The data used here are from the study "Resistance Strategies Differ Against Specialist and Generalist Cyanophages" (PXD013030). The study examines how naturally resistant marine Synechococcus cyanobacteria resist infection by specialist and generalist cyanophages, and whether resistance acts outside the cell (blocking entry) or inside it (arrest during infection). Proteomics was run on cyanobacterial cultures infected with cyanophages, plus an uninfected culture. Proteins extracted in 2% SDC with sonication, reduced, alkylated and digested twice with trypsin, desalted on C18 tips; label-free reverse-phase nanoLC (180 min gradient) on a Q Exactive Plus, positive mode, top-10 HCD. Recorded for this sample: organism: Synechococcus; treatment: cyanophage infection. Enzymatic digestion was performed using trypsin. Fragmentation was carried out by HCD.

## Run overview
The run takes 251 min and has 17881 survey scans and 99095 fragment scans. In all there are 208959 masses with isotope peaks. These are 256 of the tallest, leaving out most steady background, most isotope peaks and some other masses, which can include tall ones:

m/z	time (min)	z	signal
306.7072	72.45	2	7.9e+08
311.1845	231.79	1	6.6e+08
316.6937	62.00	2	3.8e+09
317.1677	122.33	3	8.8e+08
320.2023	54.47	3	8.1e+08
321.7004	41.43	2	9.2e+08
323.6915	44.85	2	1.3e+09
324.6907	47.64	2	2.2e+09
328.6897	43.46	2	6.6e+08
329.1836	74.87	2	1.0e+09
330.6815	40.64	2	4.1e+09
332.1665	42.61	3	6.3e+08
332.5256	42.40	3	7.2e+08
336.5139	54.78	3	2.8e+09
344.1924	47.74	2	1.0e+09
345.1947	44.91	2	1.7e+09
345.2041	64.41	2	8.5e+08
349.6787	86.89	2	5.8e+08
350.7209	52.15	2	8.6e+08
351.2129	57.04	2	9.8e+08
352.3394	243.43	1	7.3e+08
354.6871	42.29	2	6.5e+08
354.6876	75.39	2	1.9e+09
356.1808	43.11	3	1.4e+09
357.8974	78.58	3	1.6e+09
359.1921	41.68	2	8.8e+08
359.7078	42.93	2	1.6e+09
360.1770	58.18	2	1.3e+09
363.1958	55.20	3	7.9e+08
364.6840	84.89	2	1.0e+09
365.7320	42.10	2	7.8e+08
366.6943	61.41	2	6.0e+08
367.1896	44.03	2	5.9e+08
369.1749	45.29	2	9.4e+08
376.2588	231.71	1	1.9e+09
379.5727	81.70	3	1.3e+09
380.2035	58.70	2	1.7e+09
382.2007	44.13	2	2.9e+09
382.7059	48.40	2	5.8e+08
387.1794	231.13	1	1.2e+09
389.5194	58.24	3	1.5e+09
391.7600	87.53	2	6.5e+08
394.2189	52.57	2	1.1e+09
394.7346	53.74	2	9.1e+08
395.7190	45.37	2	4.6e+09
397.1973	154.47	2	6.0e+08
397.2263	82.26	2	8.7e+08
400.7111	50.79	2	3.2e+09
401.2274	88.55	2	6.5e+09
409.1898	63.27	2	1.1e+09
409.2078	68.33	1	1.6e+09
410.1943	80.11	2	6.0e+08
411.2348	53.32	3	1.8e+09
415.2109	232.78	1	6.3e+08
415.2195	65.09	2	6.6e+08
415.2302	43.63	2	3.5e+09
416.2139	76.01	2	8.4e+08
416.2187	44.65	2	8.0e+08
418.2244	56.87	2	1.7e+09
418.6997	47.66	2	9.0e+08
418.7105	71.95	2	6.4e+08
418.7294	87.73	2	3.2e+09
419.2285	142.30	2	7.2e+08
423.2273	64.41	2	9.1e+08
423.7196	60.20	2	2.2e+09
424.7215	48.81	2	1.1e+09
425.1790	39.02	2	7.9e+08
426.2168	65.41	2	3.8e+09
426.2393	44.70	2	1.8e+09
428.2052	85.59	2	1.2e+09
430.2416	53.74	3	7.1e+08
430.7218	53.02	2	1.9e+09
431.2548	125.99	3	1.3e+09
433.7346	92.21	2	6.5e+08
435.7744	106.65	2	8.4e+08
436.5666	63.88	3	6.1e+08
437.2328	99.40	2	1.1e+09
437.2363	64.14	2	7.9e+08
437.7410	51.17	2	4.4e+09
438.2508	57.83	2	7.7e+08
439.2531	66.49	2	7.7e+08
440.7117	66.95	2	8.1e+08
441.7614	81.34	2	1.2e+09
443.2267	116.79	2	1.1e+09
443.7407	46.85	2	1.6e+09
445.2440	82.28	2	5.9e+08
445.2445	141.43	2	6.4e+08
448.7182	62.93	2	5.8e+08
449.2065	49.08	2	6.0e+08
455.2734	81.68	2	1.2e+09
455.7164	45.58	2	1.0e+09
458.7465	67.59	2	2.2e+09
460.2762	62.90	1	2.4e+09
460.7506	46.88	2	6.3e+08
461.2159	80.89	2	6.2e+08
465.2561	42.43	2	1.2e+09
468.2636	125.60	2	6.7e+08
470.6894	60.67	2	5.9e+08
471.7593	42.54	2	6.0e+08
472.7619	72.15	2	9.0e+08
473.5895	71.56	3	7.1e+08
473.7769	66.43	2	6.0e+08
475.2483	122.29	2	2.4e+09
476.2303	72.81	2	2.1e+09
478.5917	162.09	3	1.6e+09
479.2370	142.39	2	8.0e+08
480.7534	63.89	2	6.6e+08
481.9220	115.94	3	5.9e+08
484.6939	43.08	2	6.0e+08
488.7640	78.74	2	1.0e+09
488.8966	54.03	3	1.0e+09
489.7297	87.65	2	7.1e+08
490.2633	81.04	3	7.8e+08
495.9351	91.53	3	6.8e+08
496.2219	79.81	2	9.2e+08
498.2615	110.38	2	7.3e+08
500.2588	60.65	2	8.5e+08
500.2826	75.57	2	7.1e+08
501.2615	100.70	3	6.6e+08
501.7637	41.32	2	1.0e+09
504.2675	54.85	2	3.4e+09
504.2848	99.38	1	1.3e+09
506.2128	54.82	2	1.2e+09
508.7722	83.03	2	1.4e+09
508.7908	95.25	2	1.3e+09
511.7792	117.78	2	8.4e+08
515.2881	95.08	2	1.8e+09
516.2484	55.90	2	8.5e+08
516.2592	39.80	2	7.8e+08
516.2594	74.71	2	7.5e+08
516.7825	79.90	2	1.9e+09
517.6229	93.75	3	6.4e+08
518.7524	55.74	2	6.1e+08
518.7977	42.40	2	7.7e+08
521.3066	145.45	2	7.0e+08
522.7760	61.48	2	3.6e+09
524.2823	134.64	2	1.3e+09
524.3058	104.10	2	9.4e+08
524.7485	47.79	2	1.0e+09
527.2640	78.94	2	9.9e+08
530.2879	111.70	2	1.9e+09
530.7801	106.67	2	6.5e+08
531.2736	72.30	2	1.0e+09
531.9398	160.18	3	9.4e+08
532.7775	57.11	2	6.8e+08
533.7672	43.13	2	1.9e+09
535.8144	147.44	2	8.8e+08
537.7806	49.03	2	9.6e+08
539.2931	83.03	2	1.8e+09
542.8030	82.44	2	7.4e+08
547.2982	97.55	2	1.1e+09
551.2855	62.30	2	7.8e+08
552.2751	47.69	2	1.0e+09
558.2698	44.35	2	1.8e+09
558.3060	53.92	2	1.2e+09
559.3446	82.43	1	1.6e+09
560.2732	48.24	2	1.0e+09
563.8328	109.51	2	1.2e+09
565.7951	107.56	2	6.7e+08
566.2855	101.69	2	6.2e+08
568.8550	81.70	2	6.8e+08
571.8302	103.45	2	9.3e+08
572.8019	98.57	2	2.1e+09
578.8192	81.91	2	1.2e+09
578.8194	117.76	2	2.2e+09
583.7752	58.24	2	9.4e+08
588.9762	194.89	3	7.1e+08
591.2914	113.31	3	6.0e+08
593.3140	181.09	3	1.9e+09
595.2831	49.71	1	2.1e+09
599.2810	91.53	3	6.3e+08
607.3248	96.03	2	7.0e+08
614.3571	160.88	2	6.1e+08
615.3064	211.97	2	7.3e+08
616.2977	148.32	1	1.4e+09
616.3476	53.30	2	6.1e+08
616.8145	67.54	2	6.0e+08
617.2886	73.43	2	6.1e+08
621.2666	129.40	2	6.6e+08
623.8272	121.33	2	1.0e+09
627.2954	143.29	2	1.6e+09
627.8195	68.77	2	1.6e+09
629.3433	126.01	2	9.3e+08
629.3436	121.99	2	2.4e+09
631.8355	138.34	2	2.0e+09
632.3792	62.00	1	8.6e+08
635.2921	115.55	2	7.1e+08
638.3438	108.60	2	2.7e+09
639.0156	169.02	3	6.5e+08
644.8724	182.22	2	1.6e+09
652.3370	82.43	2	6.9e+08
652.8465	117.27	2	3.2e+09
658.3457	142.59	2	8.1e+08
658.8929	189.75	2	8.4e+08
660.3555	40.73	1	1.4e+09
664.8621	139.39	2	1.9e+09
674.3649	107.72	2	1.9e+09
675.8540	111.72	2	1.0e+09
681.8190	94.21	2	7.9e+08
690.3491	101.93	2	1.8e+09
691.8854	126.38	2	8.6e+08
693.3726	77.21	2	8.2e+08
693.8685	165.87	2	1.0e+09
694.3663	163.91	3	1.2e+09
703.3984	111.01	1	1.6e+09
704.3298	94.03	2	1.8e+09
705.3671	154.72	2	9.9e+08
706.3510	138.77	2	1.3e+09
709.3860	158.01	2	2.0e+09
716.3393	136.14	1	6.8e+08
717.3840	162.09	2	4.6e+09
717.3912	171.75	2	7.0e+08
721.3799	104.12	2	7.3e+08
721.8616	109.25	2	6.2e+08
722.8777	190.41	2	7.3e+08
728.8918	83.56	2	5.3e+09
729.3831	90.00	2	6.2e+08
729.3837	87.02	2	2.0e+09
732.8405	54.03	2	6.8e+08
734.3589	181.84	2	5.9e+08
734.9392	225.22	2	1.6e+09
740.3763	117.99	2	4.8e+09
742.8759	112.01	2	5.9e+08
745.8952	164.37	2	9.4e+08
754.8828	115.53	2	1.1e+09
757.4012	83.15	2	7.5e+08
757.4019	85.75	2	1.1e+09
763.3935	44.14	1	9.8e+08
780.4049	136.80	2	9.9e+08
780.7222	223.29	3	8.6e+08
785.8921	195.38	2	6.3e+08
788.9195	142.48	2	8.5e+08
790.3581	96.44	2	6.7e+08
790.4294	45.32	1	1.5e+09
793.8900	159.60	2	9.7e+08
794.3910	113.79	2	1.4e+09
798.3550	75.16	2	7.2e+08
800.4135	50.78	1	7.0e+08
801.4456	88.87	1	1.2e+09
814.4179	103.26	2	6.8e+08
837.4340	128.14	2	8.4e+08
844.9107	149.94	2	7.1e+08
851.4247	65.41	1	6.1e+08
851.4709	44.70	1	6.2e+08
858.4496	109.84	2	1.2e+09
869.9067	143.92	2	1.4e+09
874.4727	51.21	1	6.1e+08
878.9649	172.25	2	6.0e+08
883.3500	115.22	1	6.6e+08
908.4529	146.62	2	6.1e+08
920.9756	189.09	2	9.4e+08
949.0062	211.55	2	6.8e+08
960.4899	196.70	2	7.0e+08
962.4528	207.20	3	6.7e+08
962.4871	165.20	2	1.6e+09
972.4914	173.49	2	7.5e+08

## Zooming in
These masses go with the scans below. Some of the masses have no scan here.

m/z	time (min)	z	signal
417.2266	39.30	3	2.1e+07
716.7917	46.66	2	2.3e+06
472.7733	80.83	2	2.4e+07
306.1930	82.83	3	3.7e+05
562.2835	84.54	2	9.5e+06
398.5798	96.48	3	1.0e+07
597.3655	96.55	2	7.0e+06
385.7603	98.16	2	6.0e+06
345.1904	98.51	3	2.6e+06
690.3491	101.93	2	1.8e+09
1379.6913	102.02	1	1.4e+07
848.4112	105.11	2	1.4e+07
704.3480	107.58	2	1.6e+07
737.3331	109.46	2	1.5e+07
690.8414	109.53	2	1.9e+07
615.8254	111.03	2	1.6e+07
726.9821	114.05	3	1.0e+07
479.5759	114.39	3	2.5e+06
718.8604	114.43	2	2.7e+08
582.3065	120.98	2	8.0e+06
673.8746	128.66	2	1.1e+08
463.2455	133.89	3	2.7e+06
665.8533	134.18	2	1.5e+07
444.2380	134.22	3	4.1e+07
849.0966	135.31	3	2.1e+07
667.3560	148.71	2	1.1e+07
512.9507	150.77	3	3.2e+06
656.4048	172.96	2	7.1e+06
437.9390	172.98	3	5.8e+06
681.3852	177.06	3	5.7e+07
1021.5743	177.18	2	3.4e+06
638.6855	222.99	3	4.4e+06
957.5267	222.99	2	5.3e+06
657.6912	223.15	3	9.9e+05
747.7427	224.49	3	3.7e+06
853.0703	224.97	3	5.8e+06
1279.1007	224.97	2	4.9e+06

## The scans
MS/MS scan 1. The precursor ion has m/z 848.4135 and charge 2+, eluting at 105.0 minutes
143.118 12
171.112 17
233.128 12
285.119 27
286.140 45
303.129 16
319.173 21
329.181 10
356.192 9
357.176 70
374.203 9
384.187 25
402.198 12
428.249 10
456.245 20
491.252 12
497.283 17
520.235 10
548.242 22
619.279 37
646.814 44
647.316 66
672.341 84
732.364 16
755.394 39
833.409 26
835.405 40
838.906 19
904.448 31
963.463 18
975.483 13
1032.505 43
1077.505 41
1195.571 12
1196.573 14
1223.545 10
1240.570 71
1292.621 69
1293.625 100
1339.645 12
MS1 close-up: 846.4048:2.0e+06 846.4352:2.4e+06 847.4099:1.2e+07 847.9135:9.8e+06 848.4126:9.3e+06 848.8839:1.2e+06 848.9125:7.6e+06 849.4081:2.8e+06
Possible sequences:
- AVDAVYNQYPNGATGR, 90%
Fragment ions:
- 672.341: y7
- 835.405: y8
- 963.463: y9
- 1077.505: y10
- 1240.570: y11
- 1339.645: y12
- 171.112: b2
- 286.140: b3
- 357.176: b4
- 456.245: b5
- 1223.545: y11-NH3
- 143.118: a2
- 329.181: a4
- 428.249: a5

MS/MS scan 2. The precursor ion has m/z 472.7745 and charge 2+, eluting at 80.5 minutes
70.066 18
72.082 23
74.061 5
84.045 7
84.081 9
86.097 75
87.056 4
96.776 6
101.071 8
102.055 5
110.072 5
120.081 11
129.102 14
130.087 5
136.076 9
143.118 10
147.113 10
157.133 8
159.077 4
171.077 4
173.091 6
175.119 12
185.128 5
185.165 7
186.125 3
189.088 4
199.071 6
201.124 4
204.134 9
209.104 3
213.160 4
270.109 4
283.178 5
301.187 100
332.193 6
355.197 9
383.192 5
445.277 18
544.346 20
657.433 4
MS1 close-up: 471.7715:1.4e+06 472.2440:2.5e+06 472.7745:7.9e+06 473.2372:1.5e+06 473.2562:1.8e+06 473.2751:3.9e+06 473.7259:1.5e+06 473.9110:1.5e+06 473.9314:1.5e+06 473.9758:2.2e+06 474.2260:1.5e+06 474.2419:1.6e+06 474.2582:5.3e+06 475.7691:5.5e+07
Possible sequences:
- ESAIVLQGK, 99%
Fragment ions:
- 147.113: y1
- 204.134: y2
- 332.193: y3
- 445.277: y4
- 544.346: y5
- 657.433: y6
- 129.102: y1-H2O
- 130.087: y1-NH3
- 186.125: y2-H2O
- 199.071: b2-H2O
- 270.109: b3-H2O
- 383.192: b4-H2O
- 102.055: a1
- 189.088: a2
- 157.133: internal AI-CO
- 159.077: internal SA
- 185.128: internal AI
- 185.165: internal IV-CO
- 213.160: internal IV
- 72.082: imm(V)
- 84.045: imm(E-H2O)
- 84.081: imm(K-NH3)
- 86.097: imm(L/I)
- 101.071: imm(Q)

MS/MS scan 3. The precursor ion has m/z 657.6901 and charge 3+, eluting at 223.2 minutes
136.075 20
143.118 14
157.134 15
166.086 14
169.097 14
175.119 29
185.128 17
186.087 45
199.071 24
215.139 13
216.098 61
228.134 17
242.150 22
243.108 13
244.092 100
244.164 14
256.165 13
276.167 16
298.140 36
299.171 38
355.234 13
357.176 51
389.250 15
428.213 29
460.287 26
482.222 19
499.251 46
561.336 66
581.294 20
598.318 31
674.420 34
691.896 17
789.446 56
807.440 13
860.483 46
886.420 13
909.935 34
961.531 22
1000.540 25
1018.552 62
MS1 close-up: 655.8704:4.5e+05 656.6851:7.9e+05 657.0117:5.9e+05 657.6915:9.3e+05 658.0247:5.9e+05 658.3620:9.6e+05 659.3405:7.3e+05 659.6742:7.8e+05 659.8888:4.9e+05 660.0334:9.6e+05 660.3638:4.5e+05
Possible sequences:
- (cam)-GELAAVLNQGTADITALTR, 65%
- GE(cam)LAAVLNQGTADITALTR, 5%
The peaks do not settle the modification site.
Fragment ions (top candidate):
- 175.119: y1
- 276.167: y2
- 389.250: y3
- 460.287: y4
- 561.336: y5
- 674.420: y6
- 789.446: y7
- 860.483: y8
- 961.531: y9
- 1018.552: y10
- 244.092: b2
- 357.176: b3
- 428.213: b4
- 499.251: b5
- 598.318: b6
- 1000.540: y10-H2O
- 807.440: b8-H2O
- 216.098: a2
- 157.134: internal LA-CO
- 185.128: internal LA
- 186.087: internal QG
- 215.139: internal IT
- 228.134: internal LN
- 242.150: internal AAV
- 243.108: internal NQ
- 256.165: internal LAA
- 355.234: internal LAAV

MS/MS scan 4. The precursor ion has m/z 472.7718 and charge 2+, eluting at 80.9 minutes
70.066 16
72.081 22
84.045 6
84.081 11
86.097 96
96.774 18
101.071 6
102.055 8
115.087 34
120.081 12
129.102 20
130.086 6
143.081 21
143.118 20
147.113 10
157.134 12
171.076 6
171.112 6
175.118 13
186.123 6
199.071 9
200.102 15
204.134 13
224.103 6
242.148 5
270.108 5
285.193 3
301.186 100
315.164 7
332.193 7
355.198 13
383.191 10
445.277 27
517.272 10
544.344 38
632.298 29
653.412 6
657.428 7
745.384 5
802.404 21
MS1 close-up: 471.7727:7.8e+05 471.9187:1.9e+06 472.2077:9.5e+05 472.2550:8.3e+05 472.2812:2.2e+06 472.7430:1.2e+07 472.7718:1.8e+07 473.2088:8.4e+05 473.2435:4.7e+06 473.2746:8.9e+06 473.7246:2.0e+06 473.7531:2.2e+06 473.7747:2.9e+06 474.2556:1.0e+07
Same precursor as scan 2 and at about the same time. The peaks in common include scan 2's y1, y2, y3, y4, y5 and y6.
Possible sequences:
- ESAIVLQGK, 99%
Fragment ions:
- 147.113: y1
- 204.134: y2
- 332.193: y3
- 445.277: y4
- 544.344: y5
- 657.428: y6
- 129.102: y1-H2O
- 130.086: y1-NH3
- 186.123: y2-H2O
- 315.164: y3-NH3
- 199.071: b2-H2O
- 270.108: b3-H2O
- 383.191: b4-H2O
- 102.055: a1
- 72.081: imm(V)
- 84.045: imm(E-H2O)
- 84.081: imm(K-NH3)
- 86.097: imm(L/I)
- 101.071: imm(Q)

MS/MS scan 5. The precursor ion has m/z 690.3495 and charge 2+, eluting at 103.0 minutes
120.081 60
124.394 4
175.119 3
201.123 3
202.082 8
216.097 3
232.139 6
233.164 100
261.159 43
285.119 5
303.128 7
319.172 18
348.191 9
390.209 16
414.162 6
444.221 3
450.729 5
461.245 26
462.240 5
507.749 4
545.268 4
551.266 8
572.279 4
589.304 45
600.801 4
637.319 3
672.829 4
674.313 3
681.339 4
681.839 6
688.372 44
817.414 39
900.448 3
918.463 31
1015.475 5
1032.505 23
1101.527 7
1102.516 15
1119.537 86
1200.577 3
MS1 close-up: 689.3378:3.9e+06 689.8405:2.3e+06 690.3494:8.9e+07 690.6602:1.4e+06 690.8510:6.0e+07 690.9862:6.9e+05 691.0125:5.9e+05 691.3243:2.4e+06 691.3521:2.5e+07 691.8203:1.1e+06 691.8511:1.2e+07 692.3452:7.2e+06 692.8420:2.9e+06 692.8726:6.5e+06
Possible sequences:
- FLSNTEVQAASGR, 99%
Fragment ions:
- 175.119: y1
- 232.139: y2
- 319.172: y3
- 390.209: y4
- 461.245: y5
- 589.304: y6
- 688.372: y7
- 817.414: y8
- 918.463: y9
- 1032.505: y10
- 1119.537: y11
- 261.159: b2
- 348.191: b3
- 572.279: y6-NH3
- 900.448: y9-H2O
- 450.729: y9-H2O²⁺
- 1015.475: y10-NH3
- 507.749: y10-H2O²⁺
- 1101.527: y11-H2O
- 1102.516: y11-NH3
- 551.266: y11-H2O²⁺
- 444.221: b4-H2O
- 545.268: b5-H2O
- 674.313: b6-H2O
- 233.164: a2
- 681.339: precursor-H2O²⁺
- 681.839: precursor-NH3²⁺
- 201.123: internal LS
- 202.082: internal SN
- 216.097: internal NT
- 285.119: internal SNT-H2O
- 303.128: internal SNT
- 120.081: imm(F)

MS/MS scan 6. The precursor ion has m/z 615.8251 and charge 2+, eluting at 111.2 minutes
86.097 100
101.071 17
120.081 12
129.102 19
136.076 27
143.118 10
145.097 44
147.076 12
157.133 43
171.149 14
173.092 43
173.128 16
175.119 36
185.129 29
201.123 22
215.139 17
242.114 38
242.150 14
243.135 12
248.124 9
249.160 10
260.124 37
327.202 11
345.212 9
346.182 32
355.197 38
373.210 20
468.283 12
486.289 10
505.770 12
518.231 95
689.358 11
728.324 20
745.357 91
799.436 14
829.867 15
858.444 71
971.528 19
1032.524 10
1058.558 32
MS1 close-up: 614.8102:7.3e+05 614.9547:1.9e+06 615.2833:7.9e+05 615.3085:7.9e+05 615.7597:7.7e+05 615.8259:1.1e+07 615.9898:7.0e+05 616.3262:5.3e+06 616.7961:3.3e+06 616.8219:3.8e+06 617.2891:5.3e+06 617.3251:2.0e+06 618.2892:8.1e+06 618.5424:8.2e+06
Possible sequences:
- TASLLQVGDGNR, 99%
Fragment ions:
- 175.119: y1
- 346.182: y3
- 518.231: y5
- 745.357: y7
- 858.444: y8
- 971.528: y9
- 1058.558: y10
- 173.092: b2
- 260.124: b3
- 373.210: b4
- 486.289: b5
- 242.114: b3-H2O
- 355.197: b4-H2O
- 468.283: b5-H2O
- 145.097: a2
- 345.212: a4
- 173.128: internal SL-CO
- 201.123: internal SL
- 242.150: internal LQ
- 86.097: imm(L/I)
- 101.071: imm(Q)

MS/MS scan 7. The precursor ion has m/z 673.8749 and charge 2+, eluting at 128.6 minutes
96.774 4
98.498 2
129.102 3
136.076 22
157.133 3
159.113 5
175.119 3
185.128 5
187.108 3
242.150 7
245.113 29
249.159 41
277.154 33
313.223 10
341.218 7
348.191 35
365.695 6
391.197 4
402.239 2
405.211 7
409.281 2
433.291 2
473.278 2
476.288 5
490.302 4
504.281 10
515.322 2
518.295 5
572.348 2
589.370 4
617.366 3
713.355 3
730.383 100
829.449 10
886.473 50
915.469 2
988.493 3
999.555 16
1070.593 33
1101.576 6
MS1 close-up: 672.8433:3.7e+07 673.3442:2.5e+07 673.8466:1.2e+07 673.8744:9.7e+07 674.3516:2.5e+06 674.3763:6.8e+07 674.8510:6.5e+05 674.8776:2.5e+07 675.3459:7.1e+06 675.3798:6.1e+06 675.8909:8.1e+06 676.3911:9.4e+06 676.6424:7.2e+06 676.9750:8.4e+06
Possible sequences:
- YIALGVPTQSAAR, 99%
Fragment ions:
- 175.119: y1
- 730.383: y7
- 365.695: y7²⁺
- 829.449: y8
- 886.473: y9
- 999.555: y10
- 1070.593: y11
- 277.154: b2
- 348.191: b3
- 518.295: b5
- 617.366: b6
- 713.355: y7-NH3
- 249.159: a2
- 490.302: a5
- 589.370: a6
- 157.133: internal IA-CO
- 185.128: internal IA
- 242.150: internal ALG
- 341.218: internal ALGV
- 136.076: imm(Y)

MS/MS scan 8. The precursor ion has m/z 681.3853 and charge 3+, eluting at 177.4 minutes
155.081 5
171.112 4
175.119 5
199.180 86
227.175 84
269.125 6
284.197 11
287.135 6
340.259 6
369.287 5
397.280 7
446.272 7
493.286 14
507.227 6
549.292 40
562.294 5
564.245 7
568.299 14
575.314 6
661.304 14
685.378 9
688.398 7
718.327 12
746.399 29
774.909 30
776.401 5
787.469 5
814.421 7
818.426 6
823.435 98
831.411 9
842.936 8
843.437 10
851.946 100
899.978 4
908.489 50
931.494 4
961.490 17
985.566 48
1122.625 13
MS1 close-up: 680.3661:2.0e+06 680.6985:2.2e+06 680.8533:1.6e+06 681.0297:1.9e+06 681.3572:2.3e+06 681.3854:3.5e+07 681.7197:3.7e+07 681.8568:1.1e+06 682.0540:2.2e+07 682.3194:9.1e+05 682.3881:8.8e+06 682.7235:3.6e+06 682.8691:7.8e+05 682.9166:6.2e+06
Possible sequences:
- LLLGPGPSNAHPTVLEALSR, 99%
Fragment ions:
- 175.119: y1
- 446.272: y4
- 575.314: y5
- 688.398: y6
- 787.469: y7
- 985.566: y9
- 493.286: y9²⁺
- 1122.625: y10
- 746.399: y14²⁺
- 774.909: y15²⁺
- 823.435: y16²⁺
- 851.946: y17²⁺
- 568.299: y17³⁺
- 908.489: y18²⁺
- 227.175: b2
- 340.259: b3
- 397.280: b4
- 842.936: y17-H2O²⁺
- 843.437: y17-NH3²⁺
- 899.978: y18-NH3²⁺
- 199.180: a2
- 369.287: a4
- 155.081: internal GP
- 171.112: internal LG
- 284.197: internal LLG
- 507.227: internal PSNAH

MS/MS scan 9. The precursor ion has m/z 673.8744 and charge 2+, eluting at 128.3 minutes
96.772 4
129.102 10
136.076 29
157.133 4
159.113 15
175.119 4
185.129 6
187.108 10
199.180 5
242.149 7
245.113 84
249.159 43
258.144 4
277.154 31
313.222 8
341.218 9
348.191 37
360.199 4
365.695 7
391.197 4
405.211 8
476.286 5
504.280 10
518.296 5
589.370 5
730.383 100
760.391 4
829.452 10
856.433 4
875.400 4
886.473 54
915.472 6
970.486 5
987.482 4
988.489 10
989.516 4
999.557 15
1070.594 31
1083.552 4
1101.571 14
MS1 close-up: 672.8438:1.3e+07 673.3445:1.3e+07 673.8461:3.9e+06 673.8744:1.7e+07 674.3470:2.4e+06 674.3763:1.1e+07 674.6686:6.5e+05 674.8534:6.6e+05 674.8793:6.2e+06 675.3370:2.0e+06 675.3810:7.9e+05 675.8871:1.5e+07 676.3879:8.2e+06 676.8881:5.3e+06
The same precursor as scan 7 and at about the same time. Recurring here: scan 7's b5, y1, y7, y7²⁺, y8, y9, y10 and y11.
Possible sequences:
- YIALGVPTQSAAR, 99%
Fragment ions:
- 175.119: y1
- 730.383: y7
- 365.695: y7²⁺
- 829.452: y8
- 886.473: y9
- 999.557: y10
- 1070.594: y11
- 277.154: b2
- 348.191: b3
- 518.296: b5
- 249.159: a2
- 157.133: internal IA-CO
- 185.129: internal IA
- 242.149: internal ALG
- 341.218: internal ALGV
- 136.076: imm(Y)

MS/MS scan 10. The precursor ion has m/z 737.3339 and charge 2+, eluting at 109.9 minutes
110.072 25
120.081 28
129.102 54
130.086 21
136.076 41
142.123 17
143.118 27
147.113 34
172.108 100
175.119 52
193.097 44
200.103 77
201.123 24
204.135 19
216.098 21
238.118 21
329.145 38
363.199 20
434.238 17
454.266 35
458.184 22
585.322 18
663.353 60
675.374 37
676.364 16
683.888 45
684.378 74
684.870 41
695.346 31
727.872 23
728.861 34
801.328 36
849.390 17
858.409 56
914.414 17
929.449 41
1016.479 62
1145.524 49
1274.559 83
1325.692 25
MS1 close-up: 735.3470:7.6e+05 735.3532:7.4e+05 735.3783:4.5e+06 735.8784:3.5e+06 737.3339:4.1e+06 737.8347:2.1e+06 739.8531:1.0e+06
Possible sequences:
- (cam)-AAEESAYNFASTR, 70%
Fragment ions:
- 175.119: y1
- 363.199: y3
- 434.238: y4
- 695.346: y6
- 858.409: y7
- 929.449: y8
- 1016.479: y9
- 1145.524: y10
- 1274.559: y11
- 200.103: b2
- 329.145: b3
- 458.184: b4
- 172.108: a2
- 120.081: imm(F)
- 136.076: imm(Y)

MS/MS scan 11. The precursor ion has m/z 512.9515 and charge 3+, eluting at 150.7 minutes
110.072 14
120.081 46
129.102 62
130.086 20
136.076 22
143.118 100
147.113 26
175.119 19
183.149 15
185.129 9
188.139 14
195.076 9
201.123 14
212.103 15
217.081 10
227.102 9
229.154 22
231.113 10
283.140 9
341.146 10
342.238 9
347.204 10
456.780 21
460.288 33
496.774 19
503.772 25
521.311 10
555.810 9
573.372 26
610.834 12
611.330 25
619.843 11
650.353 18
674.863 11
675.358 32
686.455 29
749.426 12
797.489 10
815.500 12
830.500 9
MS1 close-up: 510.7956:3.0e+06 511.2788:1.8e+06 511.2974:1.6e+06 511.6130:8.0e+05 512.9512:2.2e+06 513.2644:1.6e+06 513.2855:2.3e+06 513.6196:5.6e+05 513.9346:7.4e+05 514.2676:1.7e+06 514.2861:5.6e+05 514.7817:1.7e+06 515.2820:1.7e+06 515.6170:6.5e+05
Possible sequences:
- (cam)-LQQLEHELQTLK, 40%
Fragment ions:
- 147.113: y1
- 555.810: y9²⁺
- 619.843: y10²⁺
- 129.102: y1-H2O
- 130.086: y1-NH3
- 610.834: y10-H2O²⁺
- 611.330: y10-NH3²⁺
- 674.863: y11-H2O²⁺
- 675.358: y11-NH3²⁺
- 143.118: a1
- 110.072: imm(H)

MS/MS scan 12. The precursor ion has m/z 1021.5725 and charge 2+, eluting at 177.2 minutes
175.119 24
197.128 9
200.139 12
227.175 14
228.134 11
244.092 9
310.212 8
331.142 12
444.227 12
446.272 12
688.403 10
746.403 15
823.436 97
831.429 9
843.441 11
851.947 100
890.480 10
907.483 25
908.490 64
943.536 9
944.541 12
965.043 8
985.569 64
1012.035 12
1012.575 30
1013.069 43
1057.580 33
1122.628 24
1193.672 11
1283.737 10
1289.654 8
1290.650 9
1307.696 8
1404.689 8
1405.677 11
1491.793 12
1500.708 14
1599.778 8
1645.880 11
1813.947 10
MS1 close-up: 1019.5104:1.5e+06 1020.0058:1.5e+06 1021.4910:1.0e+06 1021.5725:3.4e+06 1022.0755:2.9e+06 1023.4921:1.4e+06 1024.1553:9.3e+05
The same neutral mass as scan 8, in a different charge state and at about the same time. Recurring here: that scan's y4, y6, y9, y10, y14²⁺, y16²⁺, y17²⁺ and y18²⁺.
Possible sequences:
- LLLGPGPSNAHPTVLEALSR, 99%
Fragment ions:
- 175.119: y1
- 446.272: y4
- 688.403: y6
- 985.569: y9
- 1122.628: y10
- 1193.672: y11
- 1307.696: y12
- 1491.793: y14
- 746.403: y14²⁺
- 1645.880: y16
- 823.436: y16²⁺
- 851.947: y17²⁺
- 908.490: y18²⁺
- 965.043: y19²⁺
- 227.175: b2
- 1057.580: b11
- 843.441: y17-NH3²⁺
- 1012.575: precursor-H2O²⁺
- 1013.069: precursor-NH3²⁺

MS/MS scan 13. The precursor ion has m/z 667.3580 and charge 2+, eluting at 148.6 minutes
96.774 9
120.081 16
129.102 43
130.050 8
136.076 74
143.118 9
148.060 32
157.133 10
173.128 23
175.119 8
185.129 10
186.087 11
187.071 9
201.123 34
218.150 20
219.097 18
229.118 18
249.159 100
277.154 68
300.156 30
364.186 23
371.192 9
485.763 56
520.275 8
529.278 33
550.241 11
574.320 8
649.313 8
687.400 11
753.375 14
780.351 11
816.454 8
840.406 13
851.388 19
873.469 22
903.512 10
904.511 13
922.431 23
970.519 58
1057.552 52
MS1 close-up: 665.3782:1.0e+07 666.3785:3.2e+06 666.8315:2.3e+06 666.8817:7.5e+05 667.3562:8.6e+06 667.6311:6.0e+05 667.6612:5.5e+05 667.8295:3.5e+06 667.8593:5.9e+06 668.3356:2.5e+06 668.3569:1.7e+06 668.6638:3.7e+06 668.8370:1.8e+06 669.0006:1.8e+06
Possible sequences:
- YLSPGELDQIKA, 90%
Fragment ions:
- 218.150: y2
- 574.320: y5
- 687.400: y6
- 873.469: y8
- 970.519: y9
- 485.763: y9²⁺
- 1057.552: y10
- 529.278: y10²⁺
- 277.154: b2
- 364.186: b3
- 201.123: y2-NH3
- 520.275: y10-H2O²⁺
- 249.159: a2
- 187.071: internal GE
- 229.118: internal LD
- 300.156: internal GEL
- 136.076: imm(Y)

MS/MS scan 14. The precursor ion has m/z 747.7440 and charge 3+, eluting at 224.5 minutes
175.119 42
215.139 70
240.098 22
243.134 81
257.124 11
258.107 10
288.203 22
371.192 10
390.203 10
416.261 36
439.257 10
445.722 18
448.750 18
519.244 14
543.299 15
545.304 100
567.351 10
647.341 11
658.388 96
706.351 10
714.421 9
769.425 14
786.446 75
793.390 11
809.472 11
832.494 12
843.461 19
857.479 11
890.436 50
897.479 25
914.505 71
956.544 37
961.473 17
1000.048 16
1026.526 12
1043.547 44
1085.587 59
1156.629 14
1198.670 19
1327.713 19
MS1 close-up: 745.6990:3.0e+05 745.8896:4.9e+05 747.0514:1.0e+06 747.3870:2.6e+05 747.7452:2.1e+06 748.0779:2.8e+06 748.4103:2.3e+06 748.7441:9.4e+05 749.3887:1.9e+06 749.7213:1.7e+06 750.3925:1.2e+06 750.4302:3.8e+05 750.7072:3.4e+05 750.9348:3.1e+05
Possible sequences:
- LEFEKPLVELEQQIEQIR, 99%
Fragment ions:
- 175.119: y1
- 288.203: y2
- 416.261: y3
- 545.304: y4
- 658.388: y5
- 786.446: y6
- 914.505: y7
- 1043.547: y8
- 1156.629: y9
- 1000.048: y16²⁺
- 243.134: b2
- 390.203: b3
- 519.244: b4
- 647.341: b5
- 857.479: b7
- 956.544: b8
- 1085.587: b9
- 543.299: b9²⁺
- 1198.670: b10
- 1327.713: b11
- 769.425: y6-NH3
- 897.479: y7-NH3
- 448.750: y7-H2O²⁺
- 1026.526: y8-NH3
- 215.139: a2
- 240.098: internal EQ-H2O
- 257.124: internal QQ
- 258.107: internal EQ
- 371.192: internal LEQ
- 439.257: internal PLVE

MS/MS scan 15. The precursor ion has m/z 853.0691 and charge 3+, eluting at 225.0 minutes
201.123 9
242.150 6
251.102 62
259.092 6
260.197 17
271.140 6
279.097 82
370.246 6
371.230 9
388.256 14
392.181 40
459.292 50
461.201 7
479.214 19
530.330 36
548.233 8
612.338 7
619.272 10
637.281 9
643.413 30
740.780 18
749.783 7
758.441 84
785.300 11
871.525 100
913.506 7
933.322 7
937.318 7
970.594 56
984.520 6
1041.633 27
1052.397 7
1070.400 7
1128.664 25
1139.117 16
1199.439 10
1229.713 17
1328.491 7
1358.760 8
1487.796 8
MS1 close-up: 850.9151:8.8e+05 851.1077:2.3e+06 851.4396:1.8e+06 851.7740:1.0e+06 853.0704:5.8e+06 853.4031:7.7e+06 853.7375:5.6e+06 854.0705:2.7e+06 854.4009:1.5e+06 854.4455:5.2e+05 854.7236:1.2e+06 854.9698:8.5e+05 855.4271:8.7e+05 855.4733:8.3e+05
Possible sequences:
- DYLSSADC(cam)SAEETSAVLDLAAQLK, 99%
Fragment ions:
- 260.197: y2
- 388.256: y3
- 459.292: y4
- 530.330: y5
- 643.413: y6
- 758.441: y7
- 871.525: y8
- 970.594: y9
- 1041.633: y10
- 1128.664: y11
- 1229.713: y12
- 1358.760: y13
- 1487.796: y14
- 279.097: b2
- 392.181: b3
- 479.214: b4
- 637.281: b6
- 1070.400: b10
- 1328.491: b12
- 370.246: y3-H2O
- 371.230: y3-NH3
- 461.201: b4-H2O
- 548.233: b5-H2O
- 619.272: b6-H2O
- 1052.397: b10-H2O
- 251.102: a2
- 201.123: internal LS
- 242.150: internal QL
- 259.092: internal EE
- 271.140: internal AAQ

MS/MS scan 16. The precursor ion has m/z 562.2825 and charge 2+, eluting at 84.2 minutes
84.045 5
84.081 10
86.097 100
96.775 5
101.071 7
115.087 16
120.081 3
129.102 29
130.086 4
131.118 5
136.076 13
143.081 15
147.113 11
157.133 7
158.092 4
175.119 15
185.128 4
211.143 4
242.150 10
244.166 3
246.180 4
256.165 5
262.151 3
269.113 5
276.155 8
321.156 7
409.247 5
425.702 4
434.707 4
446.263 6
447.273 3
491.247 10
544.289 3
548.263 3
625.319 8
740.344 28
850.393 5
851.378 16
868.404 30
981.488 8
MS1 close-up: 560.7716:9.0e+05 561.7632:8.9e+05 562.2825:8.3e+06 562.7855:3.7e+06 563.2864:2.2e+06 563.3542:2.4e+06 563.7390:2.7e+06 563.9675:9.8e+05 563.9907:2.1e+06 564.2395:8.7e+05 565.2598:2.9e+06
Possible sequences:
- AAIQDSEYVK, 99%
Fragment ions:
- 147.113: y1
- 246.180: y2
- 409.247: y3
- 625.319: y5
- 740.344: y6
- 868.404: y7
- 434.707: y7²⁺
- 981.488: y8
- 491.247: y8²⁺
- 143.081: b2
- 256.165: b3
- 129.102: y1-H2O
- 130.086: y1-NH3
- 850.393: y7-H2O
- 851.378: y7-NH3
- 425.702: y7-H2O²⁺
- 115.087: a2
- 157.133: internal AI-CO
- 185.128: internal AI
- 242.150: internal IQ
- 84.045: imm(E-H2O)
- 84.081: imm(K-NH3)
- 86.097: imm(L/I)
- 101.071: imm(Q)
- 136.076: imm(Y)

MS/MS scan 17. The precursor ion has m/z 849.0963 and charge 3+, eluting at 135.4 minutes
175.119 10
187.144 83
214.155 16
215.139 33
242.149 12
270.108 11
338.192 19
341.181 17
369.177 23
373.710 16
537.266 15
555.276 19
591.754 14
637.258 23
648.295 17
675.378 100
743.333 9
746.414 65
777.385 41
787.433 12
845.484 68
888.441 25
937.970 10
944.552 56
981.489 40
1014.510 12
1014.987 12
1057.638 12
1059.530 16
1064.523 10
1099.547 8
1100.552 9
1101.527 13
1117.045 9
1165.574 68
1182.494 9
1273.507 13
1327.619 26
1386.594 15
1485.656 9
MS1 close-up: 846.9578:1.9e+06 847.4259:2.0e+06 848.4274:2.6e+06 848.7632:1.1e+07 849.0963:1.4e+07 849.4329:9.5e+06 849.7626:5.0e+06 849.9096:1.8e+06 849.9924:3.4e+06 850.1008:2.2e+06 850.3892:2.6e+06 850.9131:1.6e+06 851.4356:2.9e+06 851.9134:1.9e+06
Possible sequences: not identified
Some peaks fit a peptide that may have been co-isolated: TLPDGVSVSQDNNC(cam)IVVAPSTSKR, 3+, precursor 848.76. Ions: y1 175.119, b2 215.139, y6 675.378, y7 746.414, y8 845.484, y9 944.552, y10 1057.638, b13 1327.619

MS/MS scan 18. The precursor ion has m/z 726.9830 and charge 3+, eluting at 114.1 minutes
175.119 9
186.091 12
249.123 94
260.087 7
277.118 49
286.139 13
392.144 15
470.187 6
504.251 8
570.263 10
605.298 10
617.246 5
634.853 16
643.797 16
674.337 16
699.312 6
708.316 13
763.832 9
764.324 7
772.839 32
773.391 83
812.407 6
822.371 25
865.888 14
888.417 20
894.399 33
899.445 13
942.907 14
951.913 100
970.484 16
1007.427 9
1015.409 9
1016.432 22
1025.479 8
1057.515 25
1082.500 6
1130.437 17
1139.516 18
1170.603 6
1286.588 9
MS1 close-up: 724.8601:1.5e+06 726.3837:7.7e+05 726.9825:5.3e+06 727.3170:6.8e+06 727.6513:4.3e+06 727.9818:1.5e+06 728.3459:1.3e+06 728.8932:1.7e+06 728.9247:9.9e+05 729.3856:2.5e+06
Possible sequences:
- FEDGSVEEFGGHDPATTNNR, 99%
Fragment ions:
- 175.119: y1
- 504.251: y4
- 605.298: y5
- 773.391: y7
- 888.417: y8
- 1025.479: y9
- 1082.500: y10
- 1139.516: y11
- 570.263: y11²⁺
- 1286.588: y12
- 643.797: y12²⁺
- 708.316: y13²⁺
- 772.839: y14²⁺
- 822.371: y15²⁺
- 865.888: y16²⁺
- 894.399: y17²⁺
- 951.913: y18²⁺
- 1016.432: y19²⁺
- 277.118: b2
- 392.144: b3
- 699.312: y13-H2O²⁺
- 763.832: y14-H2O²⁺
- 942.907: y18-H2O²⁺
- 1007.427: y19-H2O²⁺
- 249.123: a2
- 260.087: internal DGS

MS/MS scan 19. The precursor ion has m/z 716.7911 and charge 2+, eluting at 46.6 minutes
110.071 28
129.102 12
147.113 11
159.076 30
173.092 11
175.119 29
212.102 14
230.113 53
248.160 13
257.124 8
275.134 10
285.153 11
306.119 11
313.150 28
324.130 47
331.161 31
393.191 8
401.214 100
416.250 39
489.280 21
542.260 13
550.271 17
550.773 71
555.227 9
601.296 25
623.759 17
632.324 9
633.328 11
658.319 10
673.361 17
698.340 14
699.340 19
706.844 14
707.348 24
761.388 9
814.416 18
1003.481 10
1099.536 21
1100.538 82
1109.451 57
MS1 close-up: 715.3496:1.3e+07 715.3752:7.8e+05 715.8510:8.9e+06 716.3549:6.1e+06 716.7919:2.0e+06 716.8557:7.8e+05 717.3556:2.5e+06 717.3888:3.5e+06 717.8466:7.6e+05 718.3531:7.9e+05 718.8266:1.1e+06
Possible sequences:
- DAHPDSGGSTDSMR, 90%
Fragment ions:
- 175.119: y1
- 393.191: y3
- 1109.451: y11
- 555.227: y11²⁺
- 623.759: y12²⁺
- 324.130: b3
- 306.119: b3-H2O
- 159.076: a2
- 110.071: imm(H)

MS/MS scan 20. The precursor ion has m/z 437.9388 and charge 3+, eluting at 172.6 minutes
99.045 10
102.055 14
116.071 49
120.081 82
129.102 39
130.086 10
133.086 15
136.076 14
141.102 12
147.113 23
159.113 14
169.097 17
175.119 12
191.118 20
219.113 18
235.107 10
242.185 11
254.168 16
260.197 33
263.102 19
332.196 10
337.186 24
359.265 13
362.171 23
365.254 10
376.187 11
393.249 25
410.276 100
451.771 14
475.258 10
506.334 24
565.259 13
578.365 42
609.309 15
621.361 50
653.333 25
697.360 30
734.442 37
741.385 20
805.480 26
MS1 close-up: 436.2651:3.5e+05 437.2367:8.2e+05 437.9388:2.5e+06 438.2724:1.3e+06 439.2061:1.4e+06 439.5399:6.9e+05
Possible sequences:
- KLPAPALDFVLK, 99%
Fragment ions:
- 147.113: y1
- 260.197: y2
- 359.265: y3
- 506.334: y4
- 621.361: y5
- 734.442: y6
- 805.480: y7
- 451.771: y8²⁺
- 242.185: b2
- 410.276: b4
- 254.168: b5²⁺
- 578.365: b6
- 129.102: y1-H2O
- 130.086: y1-NH3
- 393.249: b4-NH3
- 141.102: internal PA-CO
- 169.097: internal PA
- 235.107: internal DF-CO
- 263.102: internal DF
- 337.186: internal PAPA
- 362.171: internal DFV
- 376.187: internal LDF
- 475.258: internal LDFV
- 120.081: imm(F)

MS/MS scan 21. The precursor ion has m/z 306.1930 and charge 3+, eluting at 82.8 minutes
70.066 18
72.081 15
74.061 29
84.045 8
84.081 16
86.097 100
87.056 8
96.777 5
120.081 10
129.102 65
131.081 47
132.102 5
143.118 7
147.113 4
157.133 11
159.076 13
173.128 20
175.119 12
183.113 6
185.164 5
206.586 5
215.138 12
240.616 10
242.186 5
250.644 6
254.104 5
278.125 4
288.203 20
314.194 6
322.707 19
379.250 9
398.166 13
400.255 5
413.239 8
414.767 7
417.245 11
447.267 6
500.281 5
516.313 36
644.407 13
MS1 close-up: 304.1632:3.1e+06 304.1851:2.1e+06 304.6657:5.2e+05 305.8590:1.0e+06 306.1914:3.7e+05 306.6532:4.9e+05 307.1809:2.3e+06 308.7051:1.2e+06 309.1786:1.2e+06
Possible sequences:
- SALKVELR at M+1, 99%
Fragment ions:
- 175.119: y1
- 288.203: y2
- 417.245: y3
- 516.313: y4
- 644.407: y5
- 322.707: y5²⁺
- 379.250: y6²⁺
- 414.767: y7²⁺
- 159.076: b2
- 400.255: b4
- 314.194: y5-NH3²⁺
- 131.081: a2
- 242.186: internal LK
- 72.081: imm(V)
- 84.045: imm(E-H2O)
- 84.081: imm(K-NH3)
- 86.097: imm(L/I)

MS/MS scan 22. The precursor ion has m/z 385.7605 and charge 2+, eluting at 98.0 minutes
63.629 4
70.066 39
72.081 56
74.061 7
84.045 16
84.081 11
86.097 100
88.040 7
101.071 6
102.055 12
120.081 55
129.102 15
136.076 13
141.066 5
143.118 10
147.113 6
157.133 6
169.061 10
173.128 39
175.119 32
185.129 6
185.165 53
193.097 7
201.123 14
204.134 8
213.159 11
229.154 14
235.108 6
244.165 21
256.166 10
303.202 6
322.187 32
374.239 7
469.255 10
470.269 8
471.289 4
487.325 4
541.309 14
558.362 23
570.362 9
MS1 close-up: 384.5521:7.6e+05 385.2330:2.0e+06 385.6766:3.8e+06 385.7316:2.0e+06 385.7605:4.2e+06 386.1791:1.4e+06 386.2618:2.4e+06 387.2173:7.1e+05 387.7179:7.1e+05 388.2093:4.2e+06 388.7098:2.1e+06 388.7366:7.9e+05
Possible sequences:
- VIAIAVGK, 99%
Fragment ions:
- 147.113: y1
- 204.134: y2
- 303.202: y3
- 374.239: y4
- 487.325: y5
- 244.165: y5²⁺
- 558.362: y6
- 213.159: b2
- 129.102: y1-H2O
- 185.165: a2
- 157.133: internal IA-CO
- 185.129: internal IA
- 256.166: internal AIA
- 72.081: imm(V)
- 84.081: imm(K-NH3)
- 86.097: imm(L/I)

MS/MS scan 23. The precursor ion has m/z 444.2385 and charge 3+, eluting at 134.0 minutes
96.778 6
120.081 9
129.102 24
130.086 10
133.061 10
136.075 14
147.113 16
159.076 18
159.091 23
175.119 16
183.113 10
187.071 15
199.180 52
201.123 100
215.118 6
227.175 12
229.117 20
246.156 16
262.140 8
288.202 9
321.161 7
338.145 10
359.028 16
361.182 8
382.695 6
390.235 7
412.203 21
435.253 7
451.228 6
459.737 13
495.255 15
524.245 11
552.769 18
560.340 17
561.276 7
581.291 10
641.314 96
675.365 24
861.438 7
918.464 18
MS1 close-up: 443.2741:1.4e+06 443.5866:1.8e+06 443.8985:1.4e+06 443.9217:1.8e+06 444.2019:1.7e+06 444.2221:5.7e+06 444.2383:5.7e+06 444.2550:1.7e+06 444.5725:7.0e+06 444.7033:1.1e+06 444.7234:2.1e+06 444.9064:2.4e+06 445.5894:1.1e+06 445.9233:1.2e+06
Possible sequences:
- LLDAGWDGLKDK, 99%
Fragment ions:
- 147.113: y1
- 262.140: y2
- 390.235: y3
- 560.340: y5
- 675.365: y6
- 861.438: y7
- 918.464: y8
- 459.737: y8²⁺
- 495.255: y9²⁺
- 552.769: y10²⁺
- 227.175: b2
- 129.102: y1-H2O
- 130.086: y1-NH3
- 451.228: y8-NH3²⁺
- 199.180: a2
- 159.091: imm(W)

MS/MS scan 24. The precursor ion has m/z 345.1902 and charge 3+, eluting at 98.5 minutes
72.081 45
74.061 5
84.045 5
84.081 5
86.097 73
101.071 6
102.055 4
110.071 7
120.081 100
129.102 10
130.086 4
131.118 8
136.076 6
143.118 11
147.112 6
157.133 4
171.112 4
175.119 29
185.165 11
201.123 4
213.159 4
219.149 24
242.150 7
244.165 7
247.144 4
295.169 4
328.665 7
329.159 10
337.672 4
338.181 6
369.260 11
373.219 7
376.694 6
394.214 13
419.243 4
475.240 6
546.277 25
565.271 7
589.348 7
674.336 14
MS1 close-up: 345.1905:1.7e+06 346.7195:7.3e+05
Possible sequences:
- FVLQAHYR, 99%
Fragment ions:
- 175.119: y1
- 338.181: y2
- 475.240: y3
- 546.277: y4
- 674.336: y5
- 337.672: y5²⁺
- 394.214: y6²⁺
- 247.144: b2
- 329.159: y5-NH3²⁺
- 219.149: a2
- 185.165: internal VL-CO
- 213.159: internal VL
- 242.150: internal LQ
- 72.081: imm(V)
- 84.045: imm(Q-NH3)
- 86.097: imm(L/I)
- 101.071: imm(Q)
- 110.071: imm(H)
- 120.081: imm(F)
- 136.076: imm(Y)

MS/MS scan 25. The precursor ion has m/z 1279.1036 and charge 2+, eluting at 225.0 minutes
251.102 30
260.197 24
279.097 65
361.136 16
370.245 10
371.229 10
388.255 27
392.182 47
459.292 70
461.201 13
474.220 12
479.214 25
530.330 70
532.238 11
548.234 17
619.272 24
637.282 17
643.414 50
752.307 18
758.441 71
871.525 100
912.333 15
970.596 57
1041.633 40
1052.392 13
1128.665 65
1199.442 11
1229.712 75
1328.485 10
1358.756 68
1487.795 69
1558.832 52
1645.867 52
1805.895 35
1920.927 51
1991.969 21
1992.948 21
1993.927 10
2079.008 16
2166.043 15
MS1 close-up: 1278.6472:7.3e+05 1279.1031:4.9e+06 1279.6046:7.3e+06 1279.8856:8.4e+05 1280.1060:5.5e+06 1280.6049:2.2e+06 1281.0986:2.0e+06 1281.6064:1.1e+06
The same neutral mass as scan 15, at another charge and at about the same time. The peaks in common include scan 15's y7, y8, y9, y10, y11, y12, y13 and y14.
Possible sequences:
- DYLSSADC(cam)SAEETSAVLDLAAQLK, 99%
Fragment ions:
- 260.197: y2
- 388.255: y3
- 459.292: y4
- 530.330: y5
- 643.414: y6
- 758.441: y7
- 871.525: y8
- 970.596: y9
- 1041.633: y10
- 1128.665: y11
- 1229.712: y12
- 1358.756: y13
- 1487.795: y14
- 1558.832: y15
- 1645.867: y16
- 1805.895: y17
- 1920.927: y18
- 1991.969: y19
- 2079.008: y20
- 279.097: b2
- 392.182: b3
- 479.214: b4
- 637.282: b6
- 752.307: b7
- 912.333: b8
- 1199.442: b11
- 1328.485: b12
- 370.245: y3-H2O
- 371.229: y3-NH3
- 461.201: b4-H2O
- 548.234: b5-H2O
- 619.272: b6-H2O
- 1052.392: b10-H2O
- 251.102: a2
- 361.136: internal SSAD

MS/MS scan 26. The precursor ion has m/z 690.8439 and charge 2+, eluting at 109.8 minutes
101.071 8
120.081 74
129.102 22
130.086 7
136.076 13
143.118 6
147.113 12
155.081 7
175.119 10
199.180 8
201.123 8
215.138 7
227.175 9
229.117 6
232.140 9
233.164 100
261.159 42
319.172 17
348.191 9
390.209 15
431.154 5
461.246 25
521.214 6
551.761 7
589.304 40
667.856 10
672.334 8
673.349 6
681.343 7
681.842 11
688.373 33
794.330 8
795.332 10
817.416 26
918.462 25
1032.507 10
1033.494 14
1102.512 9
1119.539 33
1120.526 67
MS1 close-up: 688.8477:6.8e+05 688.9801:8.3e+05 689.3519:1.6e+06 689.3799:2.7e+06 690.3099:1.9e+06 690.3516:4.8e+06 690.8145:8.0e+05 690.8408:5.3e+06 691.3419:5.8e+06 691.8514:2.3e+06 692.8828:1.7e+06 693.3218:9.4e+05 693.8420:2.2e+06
Relative to scan 5, this peptide measures about 0.99 Da heavier. The peaks in common include scan 5's y2, y3, y4, y5, y6, y7, y8 and y9. Shifted by that mass: that scan's y10 to 1033.494, y11 to 1120.526.
Possible sequences:
- FLSN(deam)TEVQAASGR, 95%
Fragment ions:
- 175.119: y1
- 232.140: y2
- 319.172: y3
- 390.209: y4
- 461.246: y5
- 589.304: y6
- 688.373: y7
- 817.416: y8
- 918.462: y9
- 1033.494: y10
- 1120.526: y11
- 261.159: b2
- 348.191: b3
- 1102.512: y11-H2O
- 551.761: y11-H2O²⁺
- 233.164: a2
- 681.842: precursor-H2O²⁺
- 201.123: internal LS
- 229.117: internal EV
- 101.071: imm(Q)
- 120.081: imm(F)

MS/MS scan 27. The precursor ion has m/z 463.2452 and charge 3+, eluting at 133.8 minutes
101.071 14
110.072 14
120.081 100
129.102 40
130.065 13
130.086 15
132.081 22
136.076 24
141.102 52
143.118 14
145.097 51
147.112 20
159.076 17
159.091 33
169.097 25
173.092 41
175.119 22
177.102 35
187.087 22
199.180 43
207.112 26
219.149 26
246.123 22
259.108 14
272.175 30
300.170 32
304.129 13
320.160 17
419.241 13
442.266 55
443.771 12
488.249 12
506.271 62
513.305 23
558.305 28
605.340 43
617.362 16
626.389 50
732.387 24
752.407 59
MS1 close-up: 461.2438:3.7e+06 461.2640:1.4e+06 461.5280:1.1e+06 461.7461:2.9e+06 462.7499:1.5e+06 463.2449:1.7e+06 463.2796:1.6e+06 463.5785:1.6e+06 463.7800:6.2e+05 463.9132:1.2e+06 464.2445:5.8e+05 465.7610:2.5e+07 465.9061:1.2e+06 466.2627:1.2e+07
Possible sequences:
- LLDAGWDGLK(cam)DK, 30%
- LLDAGWDGLKD(cam)K, 10%
The peaks do not settle the modification site.
Fragment ions (top candidate):
- 147.112: y1
- 617.362: y5
- 732.387: y6
- 488.249: y8²⁺
- 129.102: y1-H2O
- 130.086: y1-NH3
- 199.180: a2
- 159.091: imm(W)

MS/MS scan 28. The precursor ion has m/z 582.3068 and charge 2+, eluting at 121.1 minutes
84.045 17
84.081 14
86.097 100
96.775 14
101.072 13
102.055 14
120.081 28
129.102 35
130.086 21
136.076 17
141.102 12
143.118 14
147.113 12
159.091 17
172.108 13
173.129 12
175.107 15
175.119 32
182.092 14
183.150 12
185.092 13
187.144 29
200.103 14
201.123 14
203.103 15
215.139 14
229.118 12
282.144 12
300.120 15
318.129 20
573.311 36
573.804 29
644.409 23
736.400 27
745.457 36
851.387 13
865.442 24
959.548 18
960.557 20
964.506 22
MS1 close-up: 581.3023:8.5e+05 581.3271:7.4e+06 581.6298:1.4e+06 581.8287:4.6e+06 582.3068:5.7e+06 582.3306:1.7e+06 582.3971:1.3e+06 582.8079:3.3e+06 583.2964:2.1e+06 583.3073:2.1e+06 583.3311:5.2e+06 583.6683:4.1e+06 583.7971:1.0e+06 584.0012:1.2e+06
Possible sequences:
- QAVEYGLIDR, 75%
Fragment ions:
- 175.119: y1
- 736.400: y6
- 865.442: y7
- 964.506: y8
- 200.103: b2
- 182.092: b2-H2O
- 282.144: b3-NH3
- 101.072: a1
- 172.108: a2
- 201.123: internal VE-CO
- 229.118: internal VE
- 84.045: imm(E-H2O)
- 86.097: imm(L/I)
- 102.055: imm(E)
- 136.076: imm(Y)

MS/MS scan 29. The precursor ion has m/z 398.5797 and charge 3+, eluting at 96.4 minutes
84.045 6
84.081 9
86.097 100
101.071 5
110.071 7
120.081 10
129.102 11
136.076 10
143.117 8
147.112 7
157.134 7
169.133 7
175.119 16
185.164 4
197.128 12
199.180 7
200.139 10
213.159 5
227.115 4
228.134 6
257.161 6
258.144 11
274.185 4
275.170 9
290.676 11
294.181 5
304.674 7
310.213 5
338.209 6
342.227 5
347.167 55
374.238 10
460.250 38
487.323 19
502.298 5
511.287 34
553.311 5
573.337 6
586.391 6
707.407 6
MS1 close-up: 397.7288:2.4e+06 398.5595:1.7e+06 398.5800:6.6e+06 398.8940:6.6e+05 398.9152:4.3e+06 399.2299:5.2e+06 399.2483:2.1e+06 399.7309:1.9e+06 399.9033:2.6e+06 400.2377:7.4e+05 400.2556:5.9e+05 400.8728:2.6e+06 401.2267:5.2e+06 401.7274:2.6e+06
Possible sequences:
- DGKPLPVIVQK, 99%
Fragment ions:
- 147.112: y1
- 275.170: y2
- 374.238: y3
- 487.323: y4
- 586.391: y5
- 342.227: y6²⁺
- 511.287: b5
- 304.674: b6²⁺
- 707.407: b7
- 129.102: y1-H2O
- 257.161: y2-H2O
- 258.144: y2-NH3
- 169.133: internal PV-CO
- 185.164: internal VI-CO
- 197.128: internal PV
- 200.139: internal VQ-CO
- 213.159: internal VI
- 228.134: internal VQ
- 310.213: internal LPV
- 84.045: imm(Q-NH3)
- 84.081: imm(K-NH3)
- 86.097: imm(L/I)
- 101.071: imm(Q)

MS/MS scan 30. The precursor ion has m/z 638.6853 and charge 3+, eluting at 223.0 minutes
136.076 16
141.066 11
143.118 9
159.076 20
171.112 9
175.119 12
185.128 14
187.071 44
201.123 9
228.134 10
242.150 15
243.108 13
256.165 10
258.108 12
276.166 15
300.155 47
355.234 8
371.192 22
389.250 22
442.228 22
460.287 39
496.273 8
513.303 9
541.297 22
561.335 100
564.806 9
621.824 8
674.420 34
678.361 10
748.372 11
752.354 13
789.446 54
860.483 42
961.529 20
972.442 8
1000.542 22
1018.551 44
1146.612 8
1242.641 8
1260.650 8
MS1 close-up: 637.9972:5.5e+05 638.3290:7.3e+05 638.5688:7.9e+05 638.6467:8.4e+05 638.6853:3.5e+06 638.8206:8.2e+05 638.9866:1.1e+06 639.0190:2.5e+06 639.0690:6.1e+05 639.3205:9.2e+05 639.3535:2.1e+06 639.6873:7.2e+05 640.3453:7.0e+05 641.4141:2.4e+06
Possible sequences:
- GELAAVLNQGTADITALTR, 90%
Fragment ions:
- 175.119: y1
- 276.166: y2
- 389.250: y3
- 460.287: y4
- 561.335: y5
- 674.420: y6
- 789.446: y7
- 860.483: y8
- 961.529: y9
- 1018.551: y10
- 1146.612: y11
- 1260.650: y12
- 187.071: b2
- 300.155: b3
- 371.192: b4
- 442.228: b5
- 541.297: b6
- 1000.542: y10-H2O
- 564.806: y11-H2O²⁺
- 1242.641: y12-H2O
- 621.824: y12-H2O²⁺
- 678.361: y13-H2O²⁺
- 159.076: a2
- 513.303: a6
- 143.118: internal AV-CO
- 171.112: internal AV
- 185.128: internal LA
- 228.134: internal LN
- 242.150: internal AAV
- 243.108: internal NQ
- 256.165: internal LAA
- 355.234: internal LAAV

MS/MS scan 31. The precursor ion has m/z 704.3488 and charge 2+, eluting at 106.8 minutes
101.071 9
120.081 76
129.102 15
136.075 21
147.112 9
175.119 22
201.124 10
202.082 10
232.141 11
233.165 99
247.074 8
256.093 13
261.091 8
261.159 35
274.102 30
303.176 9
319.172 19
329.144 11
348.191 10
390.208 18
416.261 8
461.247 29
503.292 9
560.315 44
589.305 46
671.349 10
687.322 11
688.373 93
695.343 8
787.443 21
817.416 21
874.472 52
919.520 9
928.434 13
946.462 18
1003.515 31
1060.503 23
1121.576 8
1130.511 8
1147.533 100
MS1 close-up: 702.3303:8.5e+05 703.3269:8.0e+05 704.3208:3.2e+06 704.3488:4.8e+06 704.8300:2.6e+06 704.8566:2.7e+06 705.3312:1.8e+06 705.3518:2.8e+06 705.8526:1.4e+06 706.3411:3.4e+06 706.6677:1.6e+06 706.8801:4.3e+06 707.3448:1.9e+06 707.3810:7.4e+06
Against scan 5, the neutral mass is about 28.00 Da heavier. Recurring here: that scan's y1, y2, y3, y4, y5, y6, y7 and y8. Shifted by that mass: that scan's y9 to 946.462, y10 to 1060.503, y11 to 1147.533.
Possible sequences:
- FLSNT(fo)EVQAASGR, 90%
Fragment ions:
- 175.119: y1
- 232.141: y2
- 319.172: y3
- 390.208: y4
- 461.247: y5
- 589.305: y6
- 688.373: y7
- 817.416: y8
- 946.462: y9
- 1060.503: y10
- 1147.533: y11
- 261.159: b2
- 348.191: b3
- 671.349: y7-NH3
- 1130.511: y11-NH3
- 233.165: a2
- 695.343: precursor-H2O²⁺
- 201.124: internal LS
- 202.082: internal SN
- 101.071: imm(Q)
- 120.081: imm(F)

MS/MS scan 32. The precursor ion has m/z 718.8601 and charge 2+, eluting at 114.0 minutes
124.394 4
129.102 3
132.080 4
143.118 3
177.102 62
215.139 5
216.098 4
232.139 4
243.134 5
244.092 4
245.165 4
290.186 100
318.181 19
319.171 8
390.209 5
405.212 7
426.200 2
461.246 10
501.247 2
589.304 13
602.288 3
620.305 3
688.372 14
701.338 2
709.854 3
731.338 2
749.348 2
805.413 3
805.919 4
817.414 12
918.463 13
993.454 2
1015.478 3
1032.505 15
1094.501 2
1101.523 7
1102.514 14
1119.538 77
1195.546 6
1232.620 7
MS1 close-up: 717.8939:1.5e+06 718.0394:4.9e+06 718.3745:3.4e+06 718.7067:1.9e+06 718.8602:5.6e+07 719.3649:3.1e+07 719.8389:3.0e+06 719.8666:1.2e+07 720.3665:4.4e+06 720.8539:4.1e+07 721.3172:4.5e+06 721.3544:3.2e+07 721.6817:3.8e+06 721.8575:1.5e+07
Compared with scan 5, this peptide measures about 57.02 Da heavier. Recurring here: that scan's y4, y5, y6, y7, y8, y9, y10 and y11. Shifted by that mass: that scan's b2 to 318.181, b3 to 405.212.
Possible sequences:
- (cam)-FLSNTEVQAASGR, 85%
Fragment ions:
- 232.139: y2
- 319.171: y3
- 390.209: y4
- 461.246: y5
- 589.304: y6
- 688.372: y7
- 817.414: y8
- 918.463: y9
- 1032.505: y10
- 1119.538: y11
- 1232.620: y12
- 318.181: b2
- 405.212: b3
- 620.305: b5
- 749.348: b6
- 1015.478: y10-NH3
- 1102.514: y11-NH3
- 501.247: b4-H2O
- 602.288: b5-H2O
- 731.338: b6-H2O
- 1101.523: b10-NH3
- 177.102: a1
- 290.186: a2
- 709.854: precursor-H2O²⁺
- 216.098: internal NT

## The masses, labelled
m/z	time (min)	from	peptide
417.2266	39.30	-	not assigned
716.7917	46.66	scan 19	DAHPDSGGSTDSMR
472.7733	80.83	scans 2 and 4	ESAIVLQGK
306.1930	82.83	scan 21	SALKVELR at M+1
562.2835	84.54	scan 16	AAIQDSEYVK
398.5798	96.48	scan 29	DGKPLPVIVQK
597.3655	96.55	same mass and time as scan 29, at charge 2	DGKPLPVIVQK
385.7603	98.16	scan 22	VIAIAVGK
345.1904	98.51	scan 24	FVLQAHYR
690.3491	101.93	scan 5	FLSNTEVQAASGR
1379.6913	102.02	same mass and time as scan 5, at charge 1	FLSNTEVQAASGR
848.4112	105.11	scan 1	AVDAVYNQYPNGATGR
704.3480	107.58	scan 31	FLSNT(fo)EVQAASGR
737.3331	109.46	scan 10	(cam)-AAEESAYNFASTR (uncertain)
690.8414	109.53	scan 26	FLSN(deam)TEVQAASGR
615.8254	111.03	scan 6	TASLLQVGDGNR
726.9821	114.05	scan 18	FEDGSVEEFGGHDPATTNNR
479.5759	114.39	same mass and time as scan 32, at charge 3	(cam)-FLSNTEVQAASGR
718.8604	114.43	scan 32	(cam)-FLSNTEVQAASGR
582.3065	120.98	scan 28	QAVEYGLIDR (uncertain)
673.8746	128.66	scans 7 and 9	YIALGVPTQSAAR
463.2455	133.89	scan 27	LLDAGWDGLK(cam)DK (only a guess)
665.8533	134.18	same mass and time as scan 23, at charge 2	LLDAGWDGLKDK
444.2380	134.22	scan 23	LLDAGWDGLKDK
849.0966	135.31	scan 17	not assigned
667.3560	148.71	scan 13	YLSPGELDQIKA
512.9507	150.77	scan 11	(cam)-LQQLEHELQTLK (only a guess)
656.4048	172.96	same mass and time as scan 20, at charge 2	KLPAPALDFVLK
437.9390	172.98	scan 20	KLPAPALDFVLK
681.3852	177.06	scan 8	LLLGPGPSNAHPTVLEALSR
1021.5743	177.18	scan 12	LLLGPGPSNAHPTVLEALSR
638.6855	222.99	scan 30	GELAAVLNQGTADITALTR
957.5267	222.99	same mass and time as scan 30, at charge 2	GELAAVLNQGTADITALTR
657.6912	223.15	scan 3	(cam)-GELAAVLNQGTADITALTR (uncertain)
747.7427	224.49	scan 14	LEFEKPLVELEQQIEQIR
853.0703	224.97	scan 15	DYLSSADC(cam)SAEETSAVLDLAAQLK
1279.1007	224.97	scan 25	DYLSSADC(cam)SAEETSAVLDLAAQLK